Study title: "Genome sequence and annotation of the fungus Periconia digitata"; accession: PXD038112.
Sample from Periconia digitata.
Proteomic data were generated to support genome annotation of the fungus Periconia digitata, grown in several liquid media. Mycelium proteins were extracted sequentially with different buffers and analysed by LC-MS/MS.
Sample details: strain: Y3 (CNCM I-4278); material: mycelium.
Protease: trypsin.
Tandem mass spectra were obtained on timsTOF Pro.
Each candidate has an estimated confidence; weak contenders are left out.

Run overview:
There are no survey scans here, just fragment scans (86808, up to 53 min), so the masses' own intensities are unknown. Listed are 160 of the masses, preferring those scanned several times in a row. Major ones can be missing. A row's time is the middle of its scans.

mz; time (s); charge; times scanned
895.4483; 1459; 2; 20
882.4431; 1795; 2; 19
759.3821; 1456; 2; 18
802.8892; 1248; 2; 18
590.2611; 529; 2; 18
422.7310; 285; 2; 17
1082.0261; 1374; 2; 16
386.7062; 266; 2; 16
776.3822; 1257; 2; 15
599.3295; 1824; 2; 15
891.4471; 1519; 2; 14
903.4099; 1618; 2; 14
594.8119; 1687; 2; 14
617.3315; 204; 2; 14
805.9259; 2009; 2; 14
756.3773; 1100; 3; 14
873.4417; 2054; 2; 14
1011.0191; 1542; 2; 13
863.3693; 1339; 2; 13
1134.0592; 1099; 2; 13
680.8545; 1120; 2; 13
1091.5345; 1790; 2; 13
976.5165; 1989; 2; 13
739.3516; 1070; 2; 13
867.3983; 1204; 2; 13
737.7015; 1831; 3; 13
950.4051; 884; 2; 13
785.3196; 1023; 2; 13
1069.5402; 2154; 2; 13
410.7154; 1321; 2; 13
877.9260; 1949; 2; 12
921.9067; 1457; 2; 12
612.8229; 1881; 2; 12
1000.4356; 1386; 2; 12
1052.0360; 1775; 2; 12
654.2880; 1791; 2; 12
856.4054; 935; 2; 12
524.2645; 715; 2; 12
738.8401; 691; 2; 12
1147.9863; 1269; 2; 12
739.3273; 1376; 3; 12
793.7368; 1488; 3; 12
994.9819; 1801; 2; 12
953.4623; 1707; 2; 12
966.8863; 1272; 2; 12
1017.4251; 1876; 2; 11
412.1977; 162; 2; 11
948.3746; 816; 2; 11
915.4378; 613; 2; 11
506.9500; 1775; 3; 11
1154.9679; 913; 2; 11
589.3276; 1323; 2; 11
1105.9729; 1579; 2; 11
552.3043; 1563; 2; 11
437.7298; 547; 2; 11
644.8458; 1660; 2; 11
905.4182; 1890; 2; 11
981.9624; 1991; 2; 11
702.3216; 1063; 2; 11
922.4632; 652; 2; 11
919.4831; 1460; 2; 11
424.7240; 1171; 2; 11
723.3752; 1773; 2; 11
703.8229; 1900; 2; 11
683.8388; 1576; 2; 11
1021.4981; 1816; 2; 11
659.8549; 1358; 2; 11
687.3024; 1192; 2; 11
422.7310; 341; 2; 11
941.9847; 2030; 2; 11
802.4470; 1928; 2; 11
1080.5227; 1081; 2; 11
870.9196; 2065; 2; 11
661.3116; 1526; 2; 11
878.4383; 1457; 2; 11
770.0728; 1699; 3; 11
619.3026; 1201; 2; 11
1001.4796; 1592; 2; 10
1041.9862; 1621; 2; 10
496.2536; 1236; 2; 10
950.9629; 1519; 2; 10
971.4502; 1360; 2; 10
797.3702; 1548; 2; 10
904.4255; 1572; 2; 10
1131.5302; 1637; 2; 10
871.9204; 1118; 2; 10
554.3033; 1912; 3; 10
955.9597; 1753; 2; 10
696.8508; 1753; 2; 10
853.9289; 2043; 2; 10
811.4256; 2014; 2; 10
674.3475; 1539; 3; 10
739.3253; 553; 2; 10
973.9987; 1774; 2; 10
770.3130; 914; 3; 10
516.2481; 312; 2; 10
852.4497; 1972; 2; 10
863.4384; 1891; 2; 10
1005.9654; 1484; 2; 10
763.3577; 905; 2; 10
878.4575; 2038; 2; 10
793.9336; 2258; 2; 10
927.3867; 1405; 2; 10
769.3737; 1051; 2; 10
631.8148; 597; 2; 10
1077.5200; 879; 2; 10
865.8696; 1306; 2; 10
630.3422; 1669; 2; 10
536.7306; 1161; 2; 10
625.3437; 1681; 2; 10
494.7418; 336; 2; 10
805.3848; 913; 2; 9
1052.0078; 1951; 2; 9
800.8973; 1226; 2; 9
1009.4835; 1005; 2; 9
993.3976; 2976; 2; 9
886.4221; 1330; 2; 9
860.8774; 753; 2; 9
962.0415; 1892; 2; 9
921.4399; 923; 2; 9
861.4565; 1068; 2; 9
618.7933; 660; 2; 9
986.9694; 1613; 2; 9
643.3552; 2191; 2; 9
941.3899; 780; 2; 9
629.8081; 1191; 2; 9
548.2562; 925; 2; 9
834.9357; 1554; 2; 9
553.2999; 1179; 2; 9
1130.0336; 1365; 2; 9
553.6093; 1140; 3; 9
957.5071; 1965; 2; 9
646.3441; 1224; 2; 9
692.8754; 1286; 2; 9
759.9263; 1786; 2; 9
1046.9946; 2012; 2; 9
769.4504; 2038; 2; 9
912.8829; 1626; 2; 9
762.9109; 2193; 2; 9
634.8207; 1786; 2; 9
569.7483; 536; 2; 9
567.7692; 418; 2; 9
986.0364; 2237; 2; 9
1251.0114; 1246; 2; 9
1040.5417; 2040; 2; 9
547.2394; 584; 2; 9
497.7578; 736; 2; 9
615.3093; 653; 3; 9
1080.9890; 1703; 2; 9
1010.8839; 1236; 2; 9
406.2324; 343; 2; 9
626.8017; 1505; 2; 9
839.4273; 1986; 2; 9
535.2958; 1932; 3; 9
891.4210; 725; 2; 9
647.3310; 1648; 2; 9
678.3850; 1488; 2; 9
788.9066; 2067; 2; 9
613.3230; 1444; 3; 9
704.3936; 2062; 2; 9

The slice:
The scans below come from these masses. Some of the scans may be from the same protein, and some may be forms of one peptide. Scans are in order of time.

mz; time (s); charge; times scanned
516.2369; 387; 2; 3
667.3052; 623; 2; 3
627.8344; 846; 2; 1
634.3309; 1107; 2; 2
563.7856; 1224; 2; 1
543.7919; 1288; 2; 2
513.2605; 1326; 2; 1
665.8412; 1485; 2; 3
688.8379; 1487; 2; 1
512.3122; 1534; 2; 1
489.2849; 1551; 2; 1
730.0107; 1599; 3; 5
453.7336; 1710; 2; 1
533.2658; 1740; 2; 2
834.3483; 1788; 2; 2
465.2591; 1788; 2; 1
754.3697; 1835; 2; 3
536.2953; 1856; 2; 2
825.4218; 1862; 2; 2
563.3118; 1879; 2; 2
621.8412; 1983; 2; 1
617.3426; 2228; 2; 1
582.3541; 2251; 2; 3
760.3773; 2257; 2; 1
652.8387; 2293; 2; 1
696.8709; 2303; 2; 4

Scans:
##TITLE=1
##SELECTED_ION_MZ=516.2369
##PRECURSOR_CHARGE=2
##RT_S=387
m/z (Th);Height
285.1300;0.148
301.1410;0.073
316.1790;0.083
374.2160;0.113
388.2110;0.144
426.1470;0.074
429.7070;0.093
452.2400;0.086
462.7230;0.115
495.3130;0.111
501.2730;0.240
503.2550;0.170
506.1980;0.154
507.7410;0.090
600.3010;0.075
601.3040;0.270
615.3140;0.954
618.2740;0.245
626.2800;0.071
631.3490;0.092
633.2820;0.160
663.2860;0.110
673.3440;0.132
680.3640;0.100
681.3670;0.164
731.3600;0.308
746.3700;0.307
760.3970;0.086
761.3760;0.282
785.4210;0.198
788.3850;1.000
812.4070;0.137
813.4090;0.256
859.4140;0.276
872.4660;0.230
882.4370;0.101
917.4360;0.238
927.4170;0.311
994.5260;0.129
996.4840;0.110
Call: NEGLDEQAR
Certainty: confident
Assigned peaks: y3+ at 374.2160, y4+ at 503.2550, y5+ at 618.2740, y6+ at 731.3600, y7+ at 788.3850, y8+ at 917.4360

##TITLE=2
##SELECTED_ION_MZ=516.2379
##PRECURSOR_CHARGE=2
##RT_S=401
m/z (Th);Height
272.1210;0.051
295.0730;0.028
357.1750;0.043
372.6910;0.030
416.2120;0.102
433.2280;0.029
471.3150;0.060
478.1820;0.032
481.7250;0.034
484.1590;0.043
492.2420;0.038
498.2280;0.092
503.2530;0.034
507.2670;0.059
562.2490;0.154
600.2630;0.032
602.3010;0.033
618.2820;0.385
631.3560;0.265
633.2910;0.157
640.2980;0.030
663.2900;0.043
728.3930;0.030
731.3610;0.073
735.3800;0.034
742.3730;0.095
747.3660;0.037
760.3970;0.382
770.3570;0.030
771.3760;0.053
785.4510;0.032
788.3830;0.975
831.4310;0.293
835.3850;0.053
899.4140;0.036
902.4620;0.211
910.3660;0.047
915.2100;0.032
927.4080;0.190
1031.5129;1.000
Same precursor as scan 1 and at about the same time. The peaks in common include that scan's y4+, y5+, y6+ and y7+.
Call: NEGLDEQAR
Certainty: confident
Assigned peaks: y4+ at 503.2530, y5-H2O+ at 600.2630, y5+ at 618.2820, y6+ at 731.3610, y7-NH3+ at 771.3760, y7+ at 788.3830, y8-H2O+ at 899.4140

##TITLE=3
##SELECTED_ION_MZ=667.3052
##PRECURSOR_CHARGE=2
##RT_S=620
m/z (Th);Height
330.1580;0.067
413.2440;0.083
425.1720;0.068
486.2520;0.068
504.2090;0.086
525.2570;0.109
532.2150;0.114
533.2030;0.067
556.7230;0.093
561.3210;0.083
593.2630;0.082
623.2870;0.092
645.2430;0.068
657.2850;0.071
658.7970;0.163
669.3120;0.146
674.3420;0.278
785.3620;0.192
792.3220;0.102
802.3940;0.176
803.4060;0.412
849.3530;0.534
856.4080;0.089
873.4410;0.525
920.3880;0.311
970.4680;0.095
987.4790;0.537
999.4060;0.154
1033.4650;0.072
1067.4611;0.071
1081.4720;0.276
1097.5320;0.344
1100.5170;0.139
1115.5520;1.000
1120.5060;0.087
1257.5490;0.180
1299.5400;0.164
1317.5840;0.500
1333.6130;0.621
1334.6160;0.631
Call: SMQNAQDQLGNK
Certainty: fairly confident
Assigned peaks: b5+ at 532.2150, prec-NH3++ at 658.7970, y6+ at 674.3420, y7-NH3+ at 785.3620, y7+ at 802.3940, y8-NH3+ at 856.4080, y8+ at 873.4410, y9-NH3+ at 970.4680, y9+ at 987.4790, b9-NH3+ at 999.4060, y10-H2O+ at 1097.5320, y10+ at 1115.5520, prec+ at 1333.6130, prec+ M+1 at 1334.6160

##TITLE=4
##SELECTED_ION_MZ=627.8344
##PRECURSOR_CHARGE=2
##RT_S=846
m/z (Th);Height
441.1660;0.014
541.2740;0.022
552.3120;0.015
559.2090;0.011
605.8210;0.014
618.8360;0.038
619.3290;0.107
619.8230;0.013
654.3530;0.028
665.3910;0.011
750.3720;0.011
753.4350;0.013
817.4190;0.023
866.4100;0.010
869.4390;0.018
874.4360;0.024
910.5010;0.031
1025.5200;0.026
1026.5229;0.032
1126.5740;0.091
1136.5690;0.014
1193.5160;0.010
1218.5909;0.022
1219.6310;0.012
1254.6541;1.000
Call: KTDGTSLYLTR
Certainty: confident
Assigned peaks: y4+ at 552.3120, prec-H2O++ at 618.8360, prec-NH3++ at 619.3290, y5+ at 665.3910, b8+ at 866.4100, y8+ at 910.5010, y9+ at 1025.5200, y9+ M+1 at 1026.5229, y10+ at 1126.5740

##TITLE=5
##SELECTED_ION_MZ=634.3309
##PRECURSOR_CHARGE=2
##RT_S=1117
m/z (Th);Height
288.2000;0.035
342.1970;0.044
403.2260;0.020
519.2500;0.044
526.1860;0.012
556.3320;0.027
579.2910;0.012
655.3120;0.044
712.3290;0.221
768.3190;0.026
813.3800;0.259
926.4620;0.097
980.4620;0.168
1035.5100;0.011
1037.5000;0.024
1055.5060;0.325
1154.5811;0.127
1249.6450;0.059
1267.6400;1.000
Call: LVELTGHDDLR
Certainty: confident
Assigned peaks: y2+ at 288.2000, b3+ at 342.1970, y3+ at 403.2260, y9-H2O++ at 519.2500, b5+ at 556.3320, y5+ at 655.3120, y6+ at 712.3290, y7+ at 813.3800, y8+ at 926.4620, b9+ at 980.4620, y9-H2O+ at 1037.5000, y9+ at 1055.5060, y10+ at 1154.5811

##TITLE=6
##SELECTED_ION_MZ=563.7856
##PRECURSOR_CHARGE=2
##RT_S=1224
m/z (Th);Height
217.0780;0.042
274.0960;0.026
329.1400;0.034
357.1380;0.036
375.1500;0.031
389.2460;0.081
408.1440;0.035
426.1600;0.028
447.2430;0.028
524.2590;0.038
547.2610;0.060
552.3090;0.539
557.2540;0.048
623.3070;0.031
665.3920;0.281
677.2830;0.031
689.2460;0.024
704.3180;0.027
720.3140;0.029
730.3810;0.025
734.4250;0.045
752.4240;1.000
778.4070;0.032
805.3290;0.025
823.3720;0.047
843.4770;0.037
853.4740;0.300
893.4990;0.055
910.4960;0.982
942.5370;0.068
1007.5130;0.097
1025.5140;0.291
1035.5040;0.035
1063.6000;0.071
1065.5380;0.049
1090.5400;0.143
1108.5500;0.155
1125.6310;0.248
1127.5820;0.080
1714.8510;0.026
Against scan 4, this peptide measures about 128.10 Da lighter. Recurring here: that scan's y4+, y5+, y8+ and y9+.
Call: TDGTSLYLTR
Certainty: confident
Assigned peaks: b2+ at 217.0780, b3+ at 274.0960, b4-H2O+ at 357.1380, b4+ at 375.1500, y3+ at 389.2460, y8-NH3++ at 447.2430, y4+ at 552.3090, b6-H2O+ at 557.2540, y5+ at 665.3920, b7-H2O+ at 720.3140, y6-H2O+ at 734.4250, y6+ at 752.4240, y7+ at 853.4740, y8+ at 910.4960, y9-H2O+ at 1007.5130, y9+ at 1025.5140

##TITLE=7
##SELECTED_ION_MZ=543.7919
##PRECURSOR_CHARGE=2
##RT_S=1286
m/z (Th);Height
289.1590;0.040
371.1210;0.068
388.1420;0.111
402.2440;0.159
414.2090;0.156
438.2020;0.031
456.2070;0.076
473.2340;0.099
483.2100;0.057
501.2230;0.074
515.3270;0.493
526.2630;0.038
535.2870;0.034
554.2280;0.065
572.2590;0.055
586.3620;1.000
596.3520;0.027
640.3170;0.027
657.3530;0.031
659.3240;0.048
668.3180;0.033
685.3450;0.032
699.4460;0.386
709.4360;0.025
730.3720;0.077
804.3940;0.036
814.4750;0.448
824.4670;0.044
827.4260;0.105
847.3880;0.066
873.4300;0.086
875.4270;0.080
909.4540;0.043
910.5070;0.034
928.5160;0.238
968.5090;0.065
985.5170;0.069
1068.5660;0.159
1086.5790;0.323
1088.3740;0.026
Call: TGNDLALINR
Certainty: confident
Assigned peaks: y2+ at 289.1590, b4-NH3+ at 371.1210, b4+ at 388.1420, y3+ at 402.2440, a5+ at 473.2340, b5-H2O+ at 483.2100, b5+ at 501.2230, y4+ at 515.3270, prec-NH3++ at 535.2870, b6+ at 572.2590, y5+ at 586.3620, a7+ at 657.3530, b7-NH3+ at 668.3180, b7+ at 685.3450, y6+ at 699.4460, y7+ at 814.4750, y8-H2O+ at 910.5070, y8+ at 928.5160, y9-NH3+ at 968.5090, y9+ at 985.5170, prec+ at 1086.5790

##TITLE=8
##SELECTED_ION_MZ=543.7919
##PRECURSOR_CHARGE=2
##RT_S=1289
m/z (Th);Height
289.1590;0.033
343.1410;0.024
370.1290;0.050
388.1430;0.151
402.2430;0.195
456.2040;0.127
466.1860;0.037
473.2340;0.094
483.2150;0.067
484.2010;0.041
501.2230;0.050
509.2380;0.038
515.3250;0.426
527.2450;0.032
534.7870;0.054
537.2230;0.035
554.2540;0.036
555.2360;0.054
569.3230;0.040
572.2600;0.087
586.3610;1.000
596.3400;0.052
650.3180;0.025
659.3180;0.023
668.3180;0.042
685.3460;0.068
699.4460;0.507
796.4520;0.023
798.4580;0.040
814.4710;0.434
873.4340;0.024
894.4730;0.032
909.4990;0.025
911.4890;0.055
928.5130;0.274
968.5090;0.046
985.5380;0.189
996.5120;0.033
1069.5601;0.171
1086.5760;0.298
The same precursor as scan 7 and at about the same time. The peaks in common include that scan's y2+, y3+, y4+, y5+, y6+, y7+, y8+ and y9+.
Call: TGNDLALINR
Certainty: confident
Assigned peaks: y2+ at 289.1590, b4-H2O+ at 370.1290, b4+ at 388.1430, y3+ at 402.2430, a5+ at 473.2340, b5-H2O+ at 483.2150, b5-NH3+ at 484.2010, b5+ at 501.2230, y4+ at 515.3250, prec-H2O++ at 534.7870, b6-H2O+ at 554.2540, b6-NH3+ at 555.2360, b6+ at 572.2600, y5+ at 586.3610, b7-NH3+ at 668.3180, b7+ at 685.3460, y6+ at 699.4460, y7+ at 814.4710, y8-NH3+ at 911.4890, y8+ at 928.5130, y9-NH3+ at 968.5090, y9+ at 985.5380, prec+ at 1086.5760

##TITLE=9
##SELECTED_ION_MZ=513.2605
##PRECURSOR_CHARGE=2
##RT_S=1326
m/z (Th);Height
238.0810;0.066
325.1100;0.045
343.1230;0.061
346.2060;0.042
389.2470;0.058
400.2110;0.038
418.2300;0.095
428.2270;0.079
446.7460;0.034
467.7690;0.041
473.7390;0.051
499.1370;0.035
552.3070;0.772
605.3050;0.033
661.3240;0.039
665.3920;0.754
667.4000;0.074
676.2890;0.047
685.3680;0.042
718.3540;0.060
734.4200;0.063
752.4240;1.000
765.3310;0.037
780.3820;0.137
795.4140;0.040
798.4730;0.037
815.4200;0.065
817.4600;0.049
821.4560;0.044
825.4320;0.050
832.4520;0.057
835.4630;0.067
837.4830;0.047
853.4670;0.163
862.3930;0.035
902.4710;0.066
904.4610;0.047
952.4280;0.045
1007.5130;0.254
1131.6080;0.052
Compared with scan 6, the neutral mass is about 101.05 Da lighter. Shared peaks include that scan's y3+, y4+, y5+, y6+ and y7+.
Call: DGTSLYLTR
Certainty: confident
Assigned peaks: b4-H2O+ at 343.1230, y3+ at 389.2470, y7-H2O++ at 418.2300, y8-H2O++ at 446.7460, y4+ at 552.3070, y5+ at 665.3920, y6-H2O+ at 734.4200, y6+ at 752.4240, y7-H2O+ at 835.4630, y7+ at 853.4670

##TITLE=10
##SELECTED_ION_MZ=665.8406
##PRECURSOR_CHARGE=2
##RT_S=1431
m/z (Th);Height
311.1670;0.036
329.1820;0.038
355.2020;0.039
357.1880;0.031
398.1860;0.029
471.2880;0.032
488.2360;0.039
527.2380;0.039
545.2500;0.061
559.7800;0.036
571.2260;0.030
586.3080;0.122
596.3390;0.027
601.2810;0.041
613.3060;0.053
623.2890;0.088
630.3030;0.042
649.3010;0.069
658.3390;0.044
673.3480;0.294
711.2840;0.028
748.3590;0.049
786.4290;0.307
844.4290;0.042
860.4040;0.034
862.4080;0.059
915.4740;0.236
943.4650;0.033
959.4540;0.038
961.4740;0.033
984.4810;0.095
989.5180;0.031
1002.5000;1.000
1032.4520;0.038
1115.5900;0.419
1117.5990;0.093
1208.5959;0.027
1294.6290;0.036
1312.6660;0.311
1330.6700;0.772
Call: NTLSELSDVQPK
Certainty: confident
Assigned peaks: b3-H2O+ at 311.1670, b3+ at 329.1820, y3-NH3+ at 355.2020, y4+ at 471.2880, b5-H2O+ at 527.2380, b5+ at 545.2500, y5+ at 586.3080, b6+ at 658.3390, y6+ at 673.3480, y7+ at 786.4290, b8+ at 860.4040, y8+ at 915.4740, b9+ at 959.4540, y9-H2O+ at 984.4810, y9+ at 1002.5000, y10+ at 1115.5900, prec+ at 1330.6700

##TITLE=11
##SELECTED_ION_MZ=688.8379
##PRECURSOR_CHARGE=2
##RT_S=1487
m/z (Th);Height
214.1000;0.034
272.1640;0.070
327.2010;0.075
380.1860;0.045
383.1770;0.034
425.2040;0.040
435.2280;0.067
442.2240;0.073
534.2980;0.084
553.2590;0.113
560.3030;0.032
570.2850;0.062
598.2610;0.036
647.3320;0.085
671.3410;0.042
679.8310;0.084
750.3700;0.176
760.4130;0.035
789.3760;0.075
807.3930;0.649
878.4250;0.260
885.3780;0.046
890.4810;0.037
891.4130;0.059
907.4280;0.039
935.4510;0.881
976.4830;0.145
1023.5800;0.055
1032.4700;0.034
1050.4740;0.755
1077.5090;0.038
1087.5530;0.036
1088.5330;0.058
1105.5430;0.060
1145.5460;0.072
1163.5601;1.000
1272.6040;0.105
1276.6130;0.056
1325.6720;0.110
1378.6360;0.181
Call: NVLDGAGSEVYPR
Certainty: confident
Assigned peaks: y2+ at 272.1640, b3+ at 327.2010, b4-NH3+ at 425.2040, y3+ at 435.2280, b4+ at 442.2240, y4+ at 534.2980, b6-NH3+ at 553.2590, b6+ at 570.2850, prec-H2O++ at 679.8310, y6+ at 750.3700, y7-H2O+ at 789.3760, y7+ at 807.3930, y8+ at 878.4250, y9+ at 935.4510, y10-H2O+ at 1032.4700, y10+ at 1050.4740, y11-H2O+ at 1145.5460, y11+ at 1163.5601

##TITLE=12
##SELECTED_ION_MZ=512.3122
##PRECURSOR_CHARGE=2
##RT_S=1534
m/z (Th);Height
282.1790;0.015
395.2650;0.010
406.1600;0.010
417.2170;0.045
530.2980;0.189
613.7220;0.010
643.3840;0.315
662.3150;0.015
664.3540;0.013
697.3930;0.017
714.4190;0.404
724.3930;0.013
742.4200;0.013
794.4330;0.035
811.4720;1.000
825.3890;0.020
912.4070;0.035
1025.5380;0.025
Call: VIPAILQNR
Certainty: confident
Assigned peaks: int(IPA) at 282.1790, int(IPAI) at 395.2650, y3+ at 417.2170, y4+ at 530.2980, y5+ at 643.3840, y6-NH3+ at 697.3930, y6+ at 714.4190, y7+ at 811.4720

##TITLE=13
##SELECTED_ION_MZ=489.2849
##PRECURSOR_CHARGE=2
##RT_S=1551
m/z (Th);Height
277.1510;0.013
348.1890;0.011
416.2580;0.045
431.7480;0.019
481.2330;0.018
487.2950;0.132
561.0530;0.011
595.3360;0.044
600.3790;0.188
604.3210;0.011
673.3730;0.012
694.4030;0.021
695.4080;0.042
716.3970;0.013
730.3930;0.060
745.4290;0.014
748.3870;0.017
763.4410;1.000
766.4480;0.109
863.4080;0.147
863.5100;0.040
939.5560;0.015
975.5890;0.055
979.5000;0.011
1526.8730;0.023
Call: TIYLALQR
Certainty: fairly confident
Assigned peaks: int(YLA) at 348.1890, y3+ at 416.2580, y4+ at 487.2950, y5+ at 600.3790, y6+ at 763.4410

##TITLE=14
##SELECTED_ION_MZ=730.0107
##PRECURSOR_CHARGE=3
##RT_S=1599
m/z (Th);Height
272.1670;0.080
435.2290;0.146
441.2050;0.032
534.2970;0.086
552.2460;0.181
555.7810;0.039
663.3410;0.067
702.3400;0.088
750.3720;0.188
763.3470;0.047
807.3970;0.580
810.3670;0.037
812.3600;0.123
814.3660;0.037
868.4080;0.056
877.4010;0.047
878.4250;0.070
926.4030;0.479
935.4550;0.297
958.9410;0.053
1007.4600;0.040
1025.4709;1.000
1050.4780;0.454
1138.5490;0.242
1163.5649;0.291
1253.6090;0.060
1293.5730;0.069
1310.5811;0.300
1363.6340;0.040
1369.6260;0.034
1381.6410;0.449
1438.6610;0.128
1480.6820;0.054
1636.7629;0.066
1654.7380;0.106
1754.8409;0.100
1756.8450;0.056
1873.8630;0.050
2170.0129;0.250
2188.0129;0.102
Against scan 11, the neutral mass is about 811.35 Da heavier. The peaks in common include that scan's y3+, y4+, y6+, y7+, y8+, y9+, y10+ and y11+. Moved by the same mass: that scan's b3+ to 1138.5490 (b10+ here), b6+ to 1381.6410 (b13+ here).
Call: HTANQPYNVLDGAGSEVYPR
Certainty: confident
Assigned peaks: y2+ at 272.1670, y3+ at 435.2290, y4+ at 534.2970, b5+ at 552.2460, y5+ at 663.3410, int(PYNVLD) at 702.3400, y6+ at 750.3720, b15++ at 763.3470, y7+ at 807.3970, y15-NH3++ at 810.3670, b7+ at 812.3600, b17-H2O++ at 868.4080, b17++ at 877.4010, y8+ at 878.4250, b8+ at 926.4030, y9+ at 935.4550, b18++ at 958.9410, b19++ at 1007.4600, b9+ at 1025.4709, y10+ at 1050.4780, b10+ at 1138.5490, y11+ at 1163.5649, b12-NH3+ at 1293.5730, b12+ at 1310.5811, b13-H2O+ at 1363.6340, b13+ at 1381.6410, b14+ at 1438.6610, y15+ at 1636.7629, b16+ at 1654.7380, prec+ at 2188.0129

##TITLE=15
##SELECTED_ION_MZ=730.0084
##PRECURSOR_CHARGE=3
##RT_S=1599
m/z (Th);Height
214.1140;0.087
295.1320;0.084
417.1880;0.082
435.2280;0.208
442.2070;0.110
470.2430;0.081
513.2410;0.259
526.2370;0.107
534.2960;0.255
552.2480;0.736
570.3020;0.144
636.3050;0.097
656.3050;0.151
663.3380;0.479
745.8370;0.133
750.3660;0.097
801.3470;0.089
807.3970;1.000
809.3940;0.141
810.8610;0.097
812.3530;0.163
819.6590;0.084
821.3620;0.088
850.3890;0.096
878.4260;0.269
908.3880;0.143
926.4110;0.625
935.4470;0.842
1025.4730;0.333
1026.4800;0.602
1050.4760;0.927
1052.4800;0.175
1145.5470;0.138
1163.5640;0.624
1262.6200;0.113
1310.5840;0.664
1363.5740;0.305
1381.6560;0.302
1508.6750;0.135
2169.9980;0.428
The same precursor as scan 14 and at about the same time. Shared peaks include scan 14's y4+, y5+, y6+, y7+, y8+, y9+, y10+ and y11+.
Call: HTANQPYNVLDGAGSEVYPR
Certainty: confident
Assigned peaks: y3+ at 435.2280, b9++ at 513.2410, y4+ at 534.2960, b5+ at 552.2480, y5+ at 663.3380, y6+ at 750.3660, y7+ at 807.3970, b7+ at 812.3530, y8+ at 878.4260, b8-H2O+ at 908.3880, b8+ at 926.4110, y9+ at 935.4470, b9+ at 1025.4730, y10+ at 1050.4760, y11-H2O+ at 1145.5470, y11+ at 1163.5640, y12+ at 1262.6200, b12+ at 1310.5840, b13+ at 1381.6560, b15-NH3+ at 1508.6750

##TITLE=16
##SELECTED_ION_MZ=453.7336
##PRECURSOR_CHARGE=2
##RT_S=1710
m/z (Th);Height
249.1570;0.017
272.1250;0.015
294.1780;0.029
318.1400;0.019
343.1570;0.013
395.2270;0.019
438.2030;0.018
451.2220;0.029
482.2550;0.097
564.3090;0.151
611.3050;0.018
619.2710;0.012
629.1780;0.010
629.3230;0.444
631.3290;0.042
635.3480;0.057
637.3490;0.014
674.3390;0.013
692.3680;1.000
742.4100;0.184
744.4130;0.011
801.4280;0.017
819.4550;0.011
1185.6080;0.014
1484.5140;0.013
Call: DVGALFER
Certainty: confident
Assigned peaks: b3+ at 272.1250, b4+ at 343.1570, y3+ at 451.2220, y4+ at 564.3090, y5+ at 635.3480, y6+ at 692.3680

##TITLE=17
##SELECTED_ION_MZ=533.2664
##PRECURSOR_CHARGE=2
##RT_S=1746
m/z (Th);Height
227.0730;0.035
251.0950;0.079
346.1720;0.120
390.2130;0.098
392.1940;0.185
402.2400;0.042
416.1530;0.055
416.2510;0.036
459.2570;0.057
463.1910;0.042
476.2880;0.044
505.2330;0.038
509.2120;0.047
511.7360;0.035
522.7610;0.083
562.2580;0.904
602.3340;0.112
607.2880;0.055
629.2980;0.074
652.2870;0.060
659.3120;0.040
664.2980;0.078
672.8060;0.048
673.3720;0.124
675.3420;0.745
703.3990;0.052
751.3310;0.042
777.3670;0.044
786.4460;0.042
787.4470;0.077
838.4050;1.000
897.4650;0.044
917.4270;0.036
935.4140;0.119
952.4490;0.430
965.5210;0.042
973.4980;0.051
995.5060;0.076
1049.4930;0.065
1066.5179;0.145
Call: LNYLGDWGK
Certainty: leaning
Not ruled out: INYLGDWGK, doubtful
Assigned peaks (best match): y3+ at 390.2130, int(GDWG) at 416.1530, y4+ at 505.2330, y5+ at 562.2580, y6+ at 675.3420, y7+ at 838.4050, y8-NH3+ at 935.4140, y8+ at 952.4490

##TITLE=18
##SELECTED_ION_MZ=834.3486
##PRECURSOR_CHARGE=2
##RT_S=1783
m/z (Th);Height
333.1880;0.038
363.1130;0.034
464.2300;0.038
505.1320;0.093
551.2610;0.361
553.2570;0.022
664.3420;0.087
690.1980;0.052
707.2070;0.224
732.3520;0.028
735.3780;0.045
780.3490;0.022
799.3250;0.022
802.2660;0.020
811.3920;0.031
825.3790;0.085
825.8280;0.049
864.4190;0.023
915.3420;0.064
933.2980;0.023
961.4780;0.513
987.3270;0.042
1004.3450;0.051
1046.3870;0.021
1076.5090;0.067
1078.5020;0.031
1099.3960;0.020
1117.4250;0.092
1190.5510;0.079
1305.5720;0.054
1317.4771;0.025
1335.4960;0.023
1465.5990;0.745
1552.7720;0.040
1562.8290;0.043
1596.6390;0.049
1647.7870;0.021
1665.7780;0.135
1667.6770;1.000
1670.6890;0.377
Call: AMC(cam)DNDPEAISMWK
Certainty: confident
Assigned peaks: y2+ at 333.1880, b3+ at 363.1130, y3+ at 464.2300, int(C(cam)DND) at 505.1320, y4+ at 551.2610, y5+ at 664.3420, b6+ at 707.2070, y6+ at 735.3780, prec-NH3++ at 825.8280, y7+ at 864.4190, b8+ at 933.2980, y8+ at 961.4780, b9-NH3+ at 987.3270, b9+ at 1004.3450, y9+ at 1076.5090, b10-H2O+ at 1099.3960, b10+ at 1117.4250, y10+ at 1190.5510, y11+ at 1305.5720, b12-H2O+ at 1317.4771, b12+ at 1335.4960, y12+ at 1465.5990, y13+ at 1596.6390, prec+ at 1667.6770

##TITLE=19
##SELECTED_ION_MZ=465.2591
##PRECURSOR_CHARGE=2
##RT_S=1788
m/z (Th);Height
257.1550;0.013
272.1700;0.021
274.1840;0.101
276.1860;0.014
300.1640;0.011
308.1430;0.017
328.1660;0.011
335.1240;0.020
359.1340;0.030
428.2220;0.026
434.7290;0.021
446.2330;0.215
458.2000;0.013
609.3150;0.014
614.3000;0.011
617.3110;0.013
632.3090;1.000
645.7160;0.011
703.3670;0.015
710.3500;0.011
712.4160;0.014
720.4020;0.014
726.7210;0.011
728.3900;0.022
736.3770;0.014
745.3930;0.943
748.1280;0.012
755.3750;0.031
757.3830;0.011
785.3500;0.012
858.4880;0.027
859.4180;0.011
Call: ALLWGDVR
Certainty: confident
Assigned peaks: y2-NH3+ at 257.1550, y2+ at 274.1840, y5-NH3++ at 308.1430, int(WGD) at 359.1340, y4-H2O+ at 428.2220, y4+ at 446.2330, int(WGDV) at 458.2000, y5-H2O+ at 614.3000, y5+ at 632.3090, y6+ at 745.3930, y7+ at 858.4880

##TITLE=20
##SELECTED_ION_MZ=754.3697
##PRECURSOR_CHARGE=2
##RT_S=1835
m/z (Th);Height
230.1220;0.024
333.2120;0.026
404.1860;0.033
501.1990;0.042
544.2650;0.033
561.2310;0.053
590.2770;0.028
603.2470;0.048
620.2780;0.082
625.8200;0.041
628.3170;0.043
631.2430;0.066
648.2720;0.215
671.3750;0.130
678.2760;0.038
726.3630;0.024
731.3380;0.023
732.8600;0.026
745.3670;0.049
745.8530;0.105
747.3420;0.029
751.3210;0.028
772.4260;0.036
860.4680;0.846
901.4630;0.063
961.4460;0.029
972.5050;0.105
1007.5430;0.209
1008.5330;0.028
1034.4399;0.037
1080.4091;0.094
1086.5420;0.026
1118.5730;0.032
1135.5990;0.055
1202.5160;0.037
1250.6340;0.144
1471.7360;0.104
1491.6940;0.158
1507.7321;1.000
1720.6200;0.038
Call: WADQFPESTLVSK
Certainty: fairly confident
Assigned peaks: y3+ at 333.2120, a5+ at 620.2780, y11++ at 625.8200, b5-NH3+ at 631.2430, b5+ at 648.2720, prec-H2O++ at 745.3670, prec-NH3++ at 745.8530, y8+ at 860.4680, y9+ at 1007.5430, y10-NH3+ at 1118.5730, y10+ at 1135.5990, y11+ at 1250.6340

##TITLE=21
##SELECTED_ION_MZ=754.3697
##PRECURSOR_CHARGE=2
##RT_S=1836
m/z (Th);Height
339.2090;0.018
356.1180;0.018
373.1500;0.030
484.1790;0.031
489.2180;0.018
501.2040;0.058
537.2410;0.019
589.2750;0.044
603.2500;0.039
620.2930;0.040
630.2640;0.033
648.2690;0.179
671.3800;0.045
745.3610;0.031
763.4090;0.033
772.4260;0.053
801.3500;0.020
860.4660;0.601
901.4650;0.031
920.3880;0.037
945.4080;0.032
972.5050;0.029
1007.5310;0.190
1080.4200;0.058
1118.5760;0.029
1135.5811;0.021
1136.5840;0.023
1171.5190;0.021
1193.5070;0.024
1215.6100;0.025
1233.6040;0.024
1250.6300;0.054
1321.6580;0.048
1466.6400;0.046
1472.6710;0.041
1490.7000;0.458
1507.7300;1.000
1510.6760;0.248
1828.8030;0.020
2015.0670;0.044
The same precursor as scan 20 and at about the same time. Recurring here: scan 20's b5+, y8+, y9+, y10+ and y11+.
Call: WADQFPESTLVSK
Certainty: confident
Assigned peaks: b3+ at 373.1500, b4-NH3+ at 484.1790, b4+ at 501.2040, b5-H2O+ at 630.2640, b5+ at 648.2690, prec-H2O++ at 745.3610, y7+ at 763.4090, y8+ at 860.4660, y9+ at 1007.5310, y10-NH3+ at 1118.5760, y10+ at 1135.5811, y10+ M+1 at 1136.5840, y11-NH3+ at 1233.6040, y11+ at 1250.6300, y12+ at 1321.6580, prec+ at 1507.7300

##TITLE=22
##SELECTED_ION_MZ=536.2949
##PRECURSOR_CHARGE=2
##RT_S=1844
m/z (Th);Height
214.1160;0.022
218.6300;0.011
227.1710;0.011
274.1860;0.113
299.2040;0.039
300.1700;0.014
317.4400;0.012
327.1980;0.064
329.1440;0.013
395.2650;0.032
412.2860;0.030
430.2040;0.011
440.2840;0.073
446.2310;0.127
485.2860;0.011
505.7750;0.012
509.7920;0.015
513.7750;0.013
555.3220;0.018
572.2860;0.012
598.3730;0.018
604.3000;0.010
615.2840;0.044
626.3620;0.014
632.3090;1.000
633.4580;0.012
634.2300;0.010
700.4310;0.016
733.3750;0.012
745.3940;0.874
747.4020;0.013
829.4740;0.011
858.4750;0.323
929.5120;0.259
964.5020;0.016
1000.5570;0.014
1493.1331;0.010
Relative to scan 19, the neutral mass is about 142.07 Da heavier. The peaks in common include scan 19's y2+, y4+, y5+, y6+ and y7+.
Call: AAALLWGDVR
Certainty: confident
Assigned peaks: b3+ at 214.1160, y2+ at 274.1860, a4+ at 299.2040, int(LW) at 300.1700, b4+ at 327.1980, a5+ at 412.2860, b5+ at 440.2840, y4+ at 446.2310, y5-NH3+ at 615.2840, b6+ at 626.3620, y5+ at 632.3090, y6+ at 745.3940, y7+ at 858.4750, y8+ at 929.5120, y9+ at 1000.5570

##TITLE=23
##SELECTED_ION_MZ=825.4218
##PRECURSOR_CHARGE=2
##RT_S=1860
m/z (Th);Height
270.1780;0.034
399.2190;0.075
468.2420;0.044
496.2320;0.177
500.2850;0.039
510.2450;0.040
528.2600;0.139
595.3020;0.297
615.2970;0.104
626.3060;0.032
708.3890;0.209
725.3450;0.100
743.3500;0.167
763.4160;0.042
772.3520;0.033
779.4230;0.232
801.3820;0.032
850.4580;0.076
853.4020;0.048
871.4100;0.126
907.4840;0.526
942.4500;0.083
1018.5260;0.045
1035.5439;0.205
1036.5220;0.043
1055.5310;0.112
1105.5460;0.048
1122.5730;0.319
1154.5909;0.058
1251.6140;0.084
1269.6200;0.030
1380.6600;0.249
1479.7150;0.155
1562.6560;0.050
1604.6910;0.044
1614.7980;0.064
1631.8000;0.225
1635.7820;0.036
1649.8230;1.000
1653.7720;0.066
Call: GLVEESQGAAIVDFSK
Certainty: confident
Assigned peaks: b3+ at 270.1780, b4+ at 399.2190, y4+ at 496.2320, b5-H2O+ at 510.2450, b5+ at 528.2600, y5+ at 595.3020, b6+ at 615.2970, y12++ at 626.3060, y6+ at 708.3890, b7-H2O+ at 725.3450, b7+ at 743.3500, y7+ at 779.4230, y8+ at 850.4580, b9-H2O+ at 853.4020, b9+ at 871.4100, y9+ at 907.4840, b10+ at 942.4500, y10-NH3+ at 1018.5260, y10+ at 1035.5439, b11+ at 1055.5310, y11-NH3+ at 1105.5460, y11+ at 1122.5730, b12+ at 1154.5909, y12+ at 1251.6140, b13+ at 1269.6200, y13+ at 1380.6600, y14+ at 1479.7150, prec+ at 1649.8230

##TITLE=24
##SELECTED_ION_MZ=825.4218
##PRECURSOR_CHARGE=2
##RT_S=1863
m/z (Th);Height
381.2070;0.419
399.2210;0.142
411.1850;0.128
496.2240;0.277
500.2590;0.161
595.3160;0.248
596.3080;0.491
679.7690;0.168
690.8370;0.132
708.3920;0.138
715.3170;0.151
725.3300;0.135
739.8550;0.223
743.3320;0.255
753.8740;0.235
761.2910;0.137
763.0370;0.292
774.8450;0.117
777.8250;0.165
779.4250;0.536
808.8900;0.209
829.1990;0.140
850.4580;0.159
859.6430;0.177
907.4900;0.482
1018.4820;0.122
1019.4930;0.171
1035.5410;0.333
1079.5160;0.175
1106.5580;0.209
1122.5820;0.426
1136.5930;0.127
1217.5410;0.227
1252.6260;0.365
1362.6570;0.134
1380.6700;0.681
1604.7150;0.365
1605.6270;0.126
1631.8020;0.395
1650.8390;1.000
The same precursor as scan 23 and at about the same time. Shared peaks include scan 23's y5+, y6+, y7+, y8+, y9+, y10+, y11+ and y13+.
Call: GLVEESQGAAIVDFSK
Certainty: confident
Assigned peaks: y3+ at 381.2070, b4+ at 399.2210, y5+ at 595.3160, y13++ at 690.8370, y6+ at 708.3920, y7+ at 779.4250, y8+ at 850.4580, y9+ at 907.4900, y10+ at 1035.5410, y11+ at 1122.5820, b12-H2O+ at 1136.5930, b13-NH3+ at 1252.6260, y13-H2O+ at 1362.6570, y13+ at 1380.6700

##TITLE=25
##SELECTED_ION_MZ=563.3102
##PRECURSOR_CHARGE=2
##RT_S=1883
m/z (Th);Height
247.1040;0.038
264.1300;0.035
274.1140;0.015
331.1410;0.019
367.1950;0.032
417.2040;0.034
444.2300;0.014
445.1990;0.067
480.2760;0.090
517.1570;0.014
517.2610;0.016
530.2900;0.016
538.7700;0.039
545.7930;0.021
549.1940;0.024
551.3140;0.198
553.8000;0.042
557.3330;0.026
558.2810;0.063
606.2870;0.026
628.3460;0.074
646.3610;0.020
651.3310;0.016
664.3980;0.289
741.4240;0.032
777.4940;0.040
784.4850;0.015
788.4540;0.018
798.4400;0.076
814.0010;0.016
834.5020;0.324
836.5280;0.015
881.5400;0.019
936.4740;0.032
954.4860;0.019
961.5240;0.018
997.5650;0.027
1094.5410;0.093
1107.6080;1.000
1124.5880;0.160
Call: QYGLLALGYK
Certainty: confident
Assigned peaks: a2+ at 264.1300, b2-H2O+ at 274.1140, b3-H2O+ at 331.1410, y3+ at 367.1950, y4+ at 480.2760, y5+ at 551.3140, b6-H2O+ at 628.3460, y6+ at 664.3980, b7-H2O+ at 741.4240, b8-H2O+ at 798.4400, y8+ at 834.5020, y9+ at 997.5650

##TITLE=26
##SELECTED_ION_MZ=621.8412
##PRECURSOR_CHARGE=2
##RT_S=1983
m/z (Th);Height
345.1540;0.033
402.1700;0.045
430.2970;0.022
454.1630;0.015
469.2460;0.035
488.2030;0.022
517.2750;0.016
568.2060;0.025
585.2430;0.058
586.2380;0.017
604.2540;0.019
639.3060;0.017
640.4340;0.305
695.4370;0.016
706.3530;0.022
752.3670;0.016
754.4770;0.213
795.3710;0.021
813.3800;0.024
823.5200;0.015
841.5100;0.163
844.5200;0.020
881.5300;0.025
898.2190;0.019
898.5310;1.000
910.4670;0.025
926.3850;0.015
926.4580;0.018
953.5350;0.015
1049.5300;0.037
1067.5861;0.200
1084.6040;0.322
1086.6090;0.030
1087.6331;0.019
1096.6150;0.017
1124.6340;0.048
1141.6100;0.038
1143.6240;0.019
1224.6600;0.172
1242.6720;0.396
Call: TGWGSNPLLGLK
Certainty: confident
Assigned peaks: b3+ at 345.1540, b4+ at 402.1700, y4+ at 430.2970, b6-H2O+ at 585.2430, y6+ at 640.4340, y7+ at 754.4770, b8-H2O+ at 795.3710, b8+ at 813.3800, y8+ at 841.5100, y9+ at 898.5310, b9+ at 926.4580, y10-NH3+ at 1067.5861, y10+ at 1084.6040, y11+ at 1141.6100, prec+ at 1242.6720

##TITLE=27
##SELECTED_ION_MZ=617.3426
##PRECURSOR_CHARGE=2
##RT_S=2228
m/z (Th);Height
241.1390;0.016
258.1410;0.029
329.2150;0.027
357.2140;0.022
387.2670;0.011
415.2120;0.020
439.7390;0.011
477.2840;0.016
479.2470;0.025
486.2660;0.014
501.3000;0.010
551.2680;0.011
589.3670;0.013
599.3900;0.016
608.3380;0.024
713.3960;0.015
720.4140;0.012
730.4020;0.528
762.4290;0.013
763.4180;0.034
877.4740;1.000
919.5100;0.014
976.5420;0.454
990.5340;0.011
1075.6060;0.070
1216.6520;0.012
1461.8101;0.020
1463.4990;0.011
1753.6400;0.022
Call: GTVVFLDDVLR
Certainty: confident
Assigned peaks: b3+ at 258.1410, a4+ at 329.2150, b4+ at 357.2140, y3+ at 387.2670, b5-H2O+ at 486.2660, prec-H2O++ at 608.3380, y6+ at 730.4020, y7+ at 877.4740, y8+ at 976.5420, y9+ at 1075.6060

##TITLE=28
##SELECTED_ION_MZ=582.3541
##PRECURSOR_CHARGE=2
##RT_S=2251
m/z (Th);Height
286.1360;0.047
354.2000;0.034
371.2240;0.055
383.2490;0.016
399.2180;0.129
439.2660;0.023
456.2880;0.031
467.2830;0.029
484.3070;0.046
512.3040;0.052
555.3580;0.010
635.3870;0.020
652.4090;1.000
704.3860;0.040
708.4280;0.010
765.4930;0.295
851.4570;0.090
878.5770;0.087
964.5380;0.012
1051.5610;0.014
Call: GDLLLPVPALR
Certainty: confident
Assigned peaks: b3+ at 286.1360, a4+ at 371.2240, y7++ at 383.2490, b4+ at 399.2180, y4-NH3+ at 439.2660, y4+ at 456.2880, a5+ at 484.3070, b5+ at 512.3040, y5+ at 555.3580, y6-NH3+ at 635.3870, y6+ at 652.4090, b7+ at 708.4280, y7+ at 765.4930, y8+ at 878.5770

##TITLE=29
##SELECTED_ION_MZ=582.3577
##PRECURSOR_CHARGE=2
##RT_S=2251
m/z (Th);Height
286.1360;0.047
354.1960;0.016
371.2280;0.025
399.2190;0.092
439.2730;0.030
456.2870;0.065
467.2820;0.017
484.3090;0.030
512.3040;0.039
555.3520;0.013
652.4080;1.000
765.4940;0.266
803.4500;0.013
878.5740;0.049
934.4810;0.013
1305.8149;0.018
The same precursor as scan 28 and at about the same time. Recurring here: scan 28's b3+, b4+, b5+, y4+, y5+, y6+, y7+ and y8+.
Call: GDLLLPVPALR
Certainty: confident
Assigned peaks: b3+ at 286.1360, a4+ at 371.2280, b4+ at 399.2190, y4+ at 456.2870, a5+ at 484.3090, b5+ at 512.3040, y5+ at 555.3520, y6+ at 652.4080, y7+ at 765.4940, y8+ at 878.5740

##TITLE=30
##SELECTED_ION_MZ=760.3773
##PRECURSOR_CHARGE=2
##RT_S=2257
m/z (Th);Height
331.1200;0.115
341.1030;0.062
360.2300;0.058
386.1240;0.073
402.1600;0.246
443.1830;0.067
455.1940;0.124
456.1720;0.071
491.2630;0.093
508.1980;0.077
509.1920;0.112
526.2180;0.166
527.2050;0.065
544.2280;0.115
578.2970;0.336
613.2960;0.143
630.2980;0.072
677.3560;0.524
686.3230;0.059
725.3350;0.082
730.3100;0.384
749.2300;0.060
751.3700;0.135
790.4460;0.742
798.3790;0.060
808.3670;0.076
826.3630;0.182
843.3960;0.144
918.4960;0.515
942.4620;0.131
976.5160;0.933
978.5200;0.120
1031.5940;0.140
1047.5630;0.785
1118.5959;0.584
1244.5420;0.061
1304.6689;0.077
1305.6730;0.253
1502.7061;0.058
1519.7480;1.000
Call: TNDAAAWIVSMVNK
Certainty: confident
Assigned peaks: b3+ at 331.1200, b4+ at 402.1600, b5-H2O+ at 455.1940, b5-NH3+ at 456.1720, y4+ at 491.2630, b6-H2O+ at 526.2180, b6-NH3+ at 527.2050, b6+ at 544.2280, y5+ at 578.2970, y6+ at 677.3560, b7+ at 730.3100, prec-H2O++ at 751.3700, y7+ at 790.4460, b8-NH3+ at 826.3630, b8+ at 843.3960, b9+ at 942.4620, y8+ at 976.5160, y9+ at 1047.5630, y10+ at 1118.5959, y12+ at 1304.6689, prec+ at 1519.7480

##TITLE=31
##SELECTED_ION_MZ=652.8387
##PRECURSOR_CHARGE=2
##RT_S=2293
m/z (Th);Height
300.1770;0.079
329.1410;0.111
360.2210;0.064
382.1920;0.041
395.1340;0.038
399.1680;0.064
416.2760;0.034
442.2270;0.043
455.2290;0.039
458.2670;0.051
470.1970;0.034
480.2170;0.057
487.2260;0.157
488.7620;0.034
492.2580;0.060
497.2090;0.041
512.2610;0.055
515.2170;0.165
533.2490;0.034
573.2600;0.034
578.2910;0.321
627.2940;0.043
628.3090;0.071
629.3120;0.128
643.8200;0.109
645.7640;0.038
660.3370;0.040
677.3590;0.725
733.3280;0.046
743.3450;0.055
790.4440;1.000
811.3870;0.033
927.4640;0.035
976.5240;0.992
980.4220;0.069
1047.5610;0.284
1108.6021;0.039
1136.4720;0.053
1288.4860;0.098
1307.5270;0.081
Against scan 30, the neutral mass is about 215.08 Da lighter. Shared peaks include that scan's y5+, y6+, y7+, y8+ and y9+. Shifted by that mass: scan 30's b8+ to 628.3090 (b6+ here).
Call: DAAAWIVSMVNK
Certainty: confident
Assigned peaks: b4+ at 329.1410, y3+ at 360.2210, a5+ at 487.2260, y8++ at 488.7620, b5-H2O+ at 497.2090, b5+ at 515.2170, y5+ at 578.2910, b6+ at 628.3090, prec-H2O++ at 643.8200, y6-NH3+ at 660.3370, y6+ at 677.3590, y7+ at 790.4440, y8+ at 976.5240, y9+ at 1047.5610

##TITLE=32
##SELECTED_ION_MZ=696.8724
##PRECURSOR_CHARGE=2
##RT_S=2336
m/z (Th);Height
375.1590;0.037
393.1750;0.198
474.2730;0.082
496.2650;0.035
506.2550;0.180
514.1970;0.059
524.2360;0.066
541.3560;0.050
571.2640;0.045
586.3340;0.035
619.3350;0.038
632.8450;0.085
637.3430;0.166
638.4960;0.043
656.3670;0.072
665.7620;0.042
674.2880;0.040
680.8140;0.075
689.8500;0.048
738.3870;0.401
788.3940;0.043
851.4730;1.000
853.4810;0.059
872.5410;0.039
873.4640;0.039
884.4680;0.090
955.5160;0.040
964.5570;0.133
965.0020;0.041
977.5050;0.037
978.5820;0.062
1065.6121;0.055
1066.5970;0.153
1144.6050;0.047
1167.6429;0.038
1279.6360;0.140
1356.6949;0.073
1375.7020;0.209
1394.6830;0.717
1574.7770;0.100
Call: EPTTILTYLWR
Certainty: confident
Assigned peaks: y3+ at 474.2730, y4-H2O+ at 619.3350, y4+ at 637.3430, y5+ at 738.3870, y6+ at 851.4730, y7+ at 964.5570, y8+ at 1065.6121

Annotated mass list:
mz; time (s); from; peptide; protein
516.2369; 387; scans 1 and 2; NEGLDEQAR; arginine--tRNA ligase (A0A9W4XI94)
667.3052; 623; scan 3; SMQNAQDQLGNK; arginine--tRNA ligase (A0A9W4XI94)
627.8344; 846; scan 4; KTDGTSLYLTR; arginine--tRNA ligase (A0A9W4XI94)
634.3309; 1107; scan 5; LVELTGHDDLR; arginine--tRNA ligase (A0A9W4XI94)
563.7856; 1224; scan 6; TDGTSLYLTR; arginine--tRNA ligase (A0A9W4XI94)
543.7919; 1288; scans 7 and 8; TGNDLALINR; Cutinase (A0A9W4UCT3)
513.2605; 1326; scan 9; DGTSLYLTR; arginine--tRNA ligase (A0A9W4XI94)
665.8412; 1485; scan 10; NTLSELSDVQPK; arginine--tRNA ligase (A0A9W4XI94)
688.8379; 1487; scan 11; NVLDGAGSEVYPR; Cutinase (A0A9W4UCT3)
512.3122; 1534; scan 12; VIPAILQNR; arginine--tRNA ligase (A0A9W4XI94)
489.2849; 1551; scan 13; TIYLALQR; arginine--tRNA ligase (A0A9W4XI94)
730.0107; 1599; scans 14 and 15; HTANQPYNVLDGAGSEVYPR; Cutinase (A0A9W4UCT3)
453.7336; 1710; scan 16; DVGALFER; arginine--tRNA ligase (A0A9W4XI94)
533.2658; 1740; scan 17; LNYLGDWGK (I or L uncertain); arginine--tRNA ligase (A0A9W4XI94)
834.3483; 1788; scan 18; AMC(cam)DNDPEAISMWK; arginine--tRNA ligase (A0A9W4XI94)
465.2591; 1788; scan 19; ALLWGDVR; Cutinase (A0A9W4UCT3)
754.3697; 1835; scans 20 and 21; WADQFPESTLVSK; arginine--tRNA ligase (A0A9W4XI94)
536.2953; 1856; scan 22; AAALLWGDVR; Cutinase (A0A9W4UCT3)
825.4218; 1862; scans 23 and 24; GLVEESQGAAIVDFSK; arginine--tRNA ligase (A0A9W4XI94)
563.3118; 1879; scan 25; QYGLLALGYK; arginine--tRNA ligase (A0A9W4XI94)
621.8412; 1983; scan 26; TGWGSNPLLGLK; arginine--tRNA ligase (A0A9W4XI94)
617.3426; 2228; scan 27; GTVVFLDDVLR; arginine--tRNA ligase (A0A9W4XI94)
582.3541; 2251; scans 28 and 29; GDLLLPVPALR; arginine--tRNA ligase (A0A9W4XI94)
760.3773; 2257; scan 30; TNDAAAWIVSMVNK; Cutinase (A0A9W4UCT3)
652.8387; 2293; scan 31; DAAAWIVSMVNK; Cutinase (A0A9W4UCT3)
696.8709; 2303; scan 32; EPTTILTYLWR; arginine--tRNA ligase (A0A9W4XI94)

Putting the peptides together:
- Scans 1, 2, 3, 4, 5, 6, 9, 10, 12, 13, 16, 17, 18, 20, 21, 23, 24, 25, 26, 27, 28, 29 and 32: 19 peptides of arginine--tRNA ligase (PDIGIT_LOCUS2517, A0A9W4XI94). These scans cover residues 72-91, 98-108, 121-133, 154-174, 227-245, 294-302, 307-320, 354-381, 398-416, 443-453, 472-482 and 604-614 of its 665 residues.
- Scans 7, 8, 11, 14, 15, 19, 22, 30 and 31: 7 peptides of Cutinase (PDIGIT_LOCUS6033, A0A9W4UCT3). These scans cover residues 150-189 and 222-235 of its 407 residues.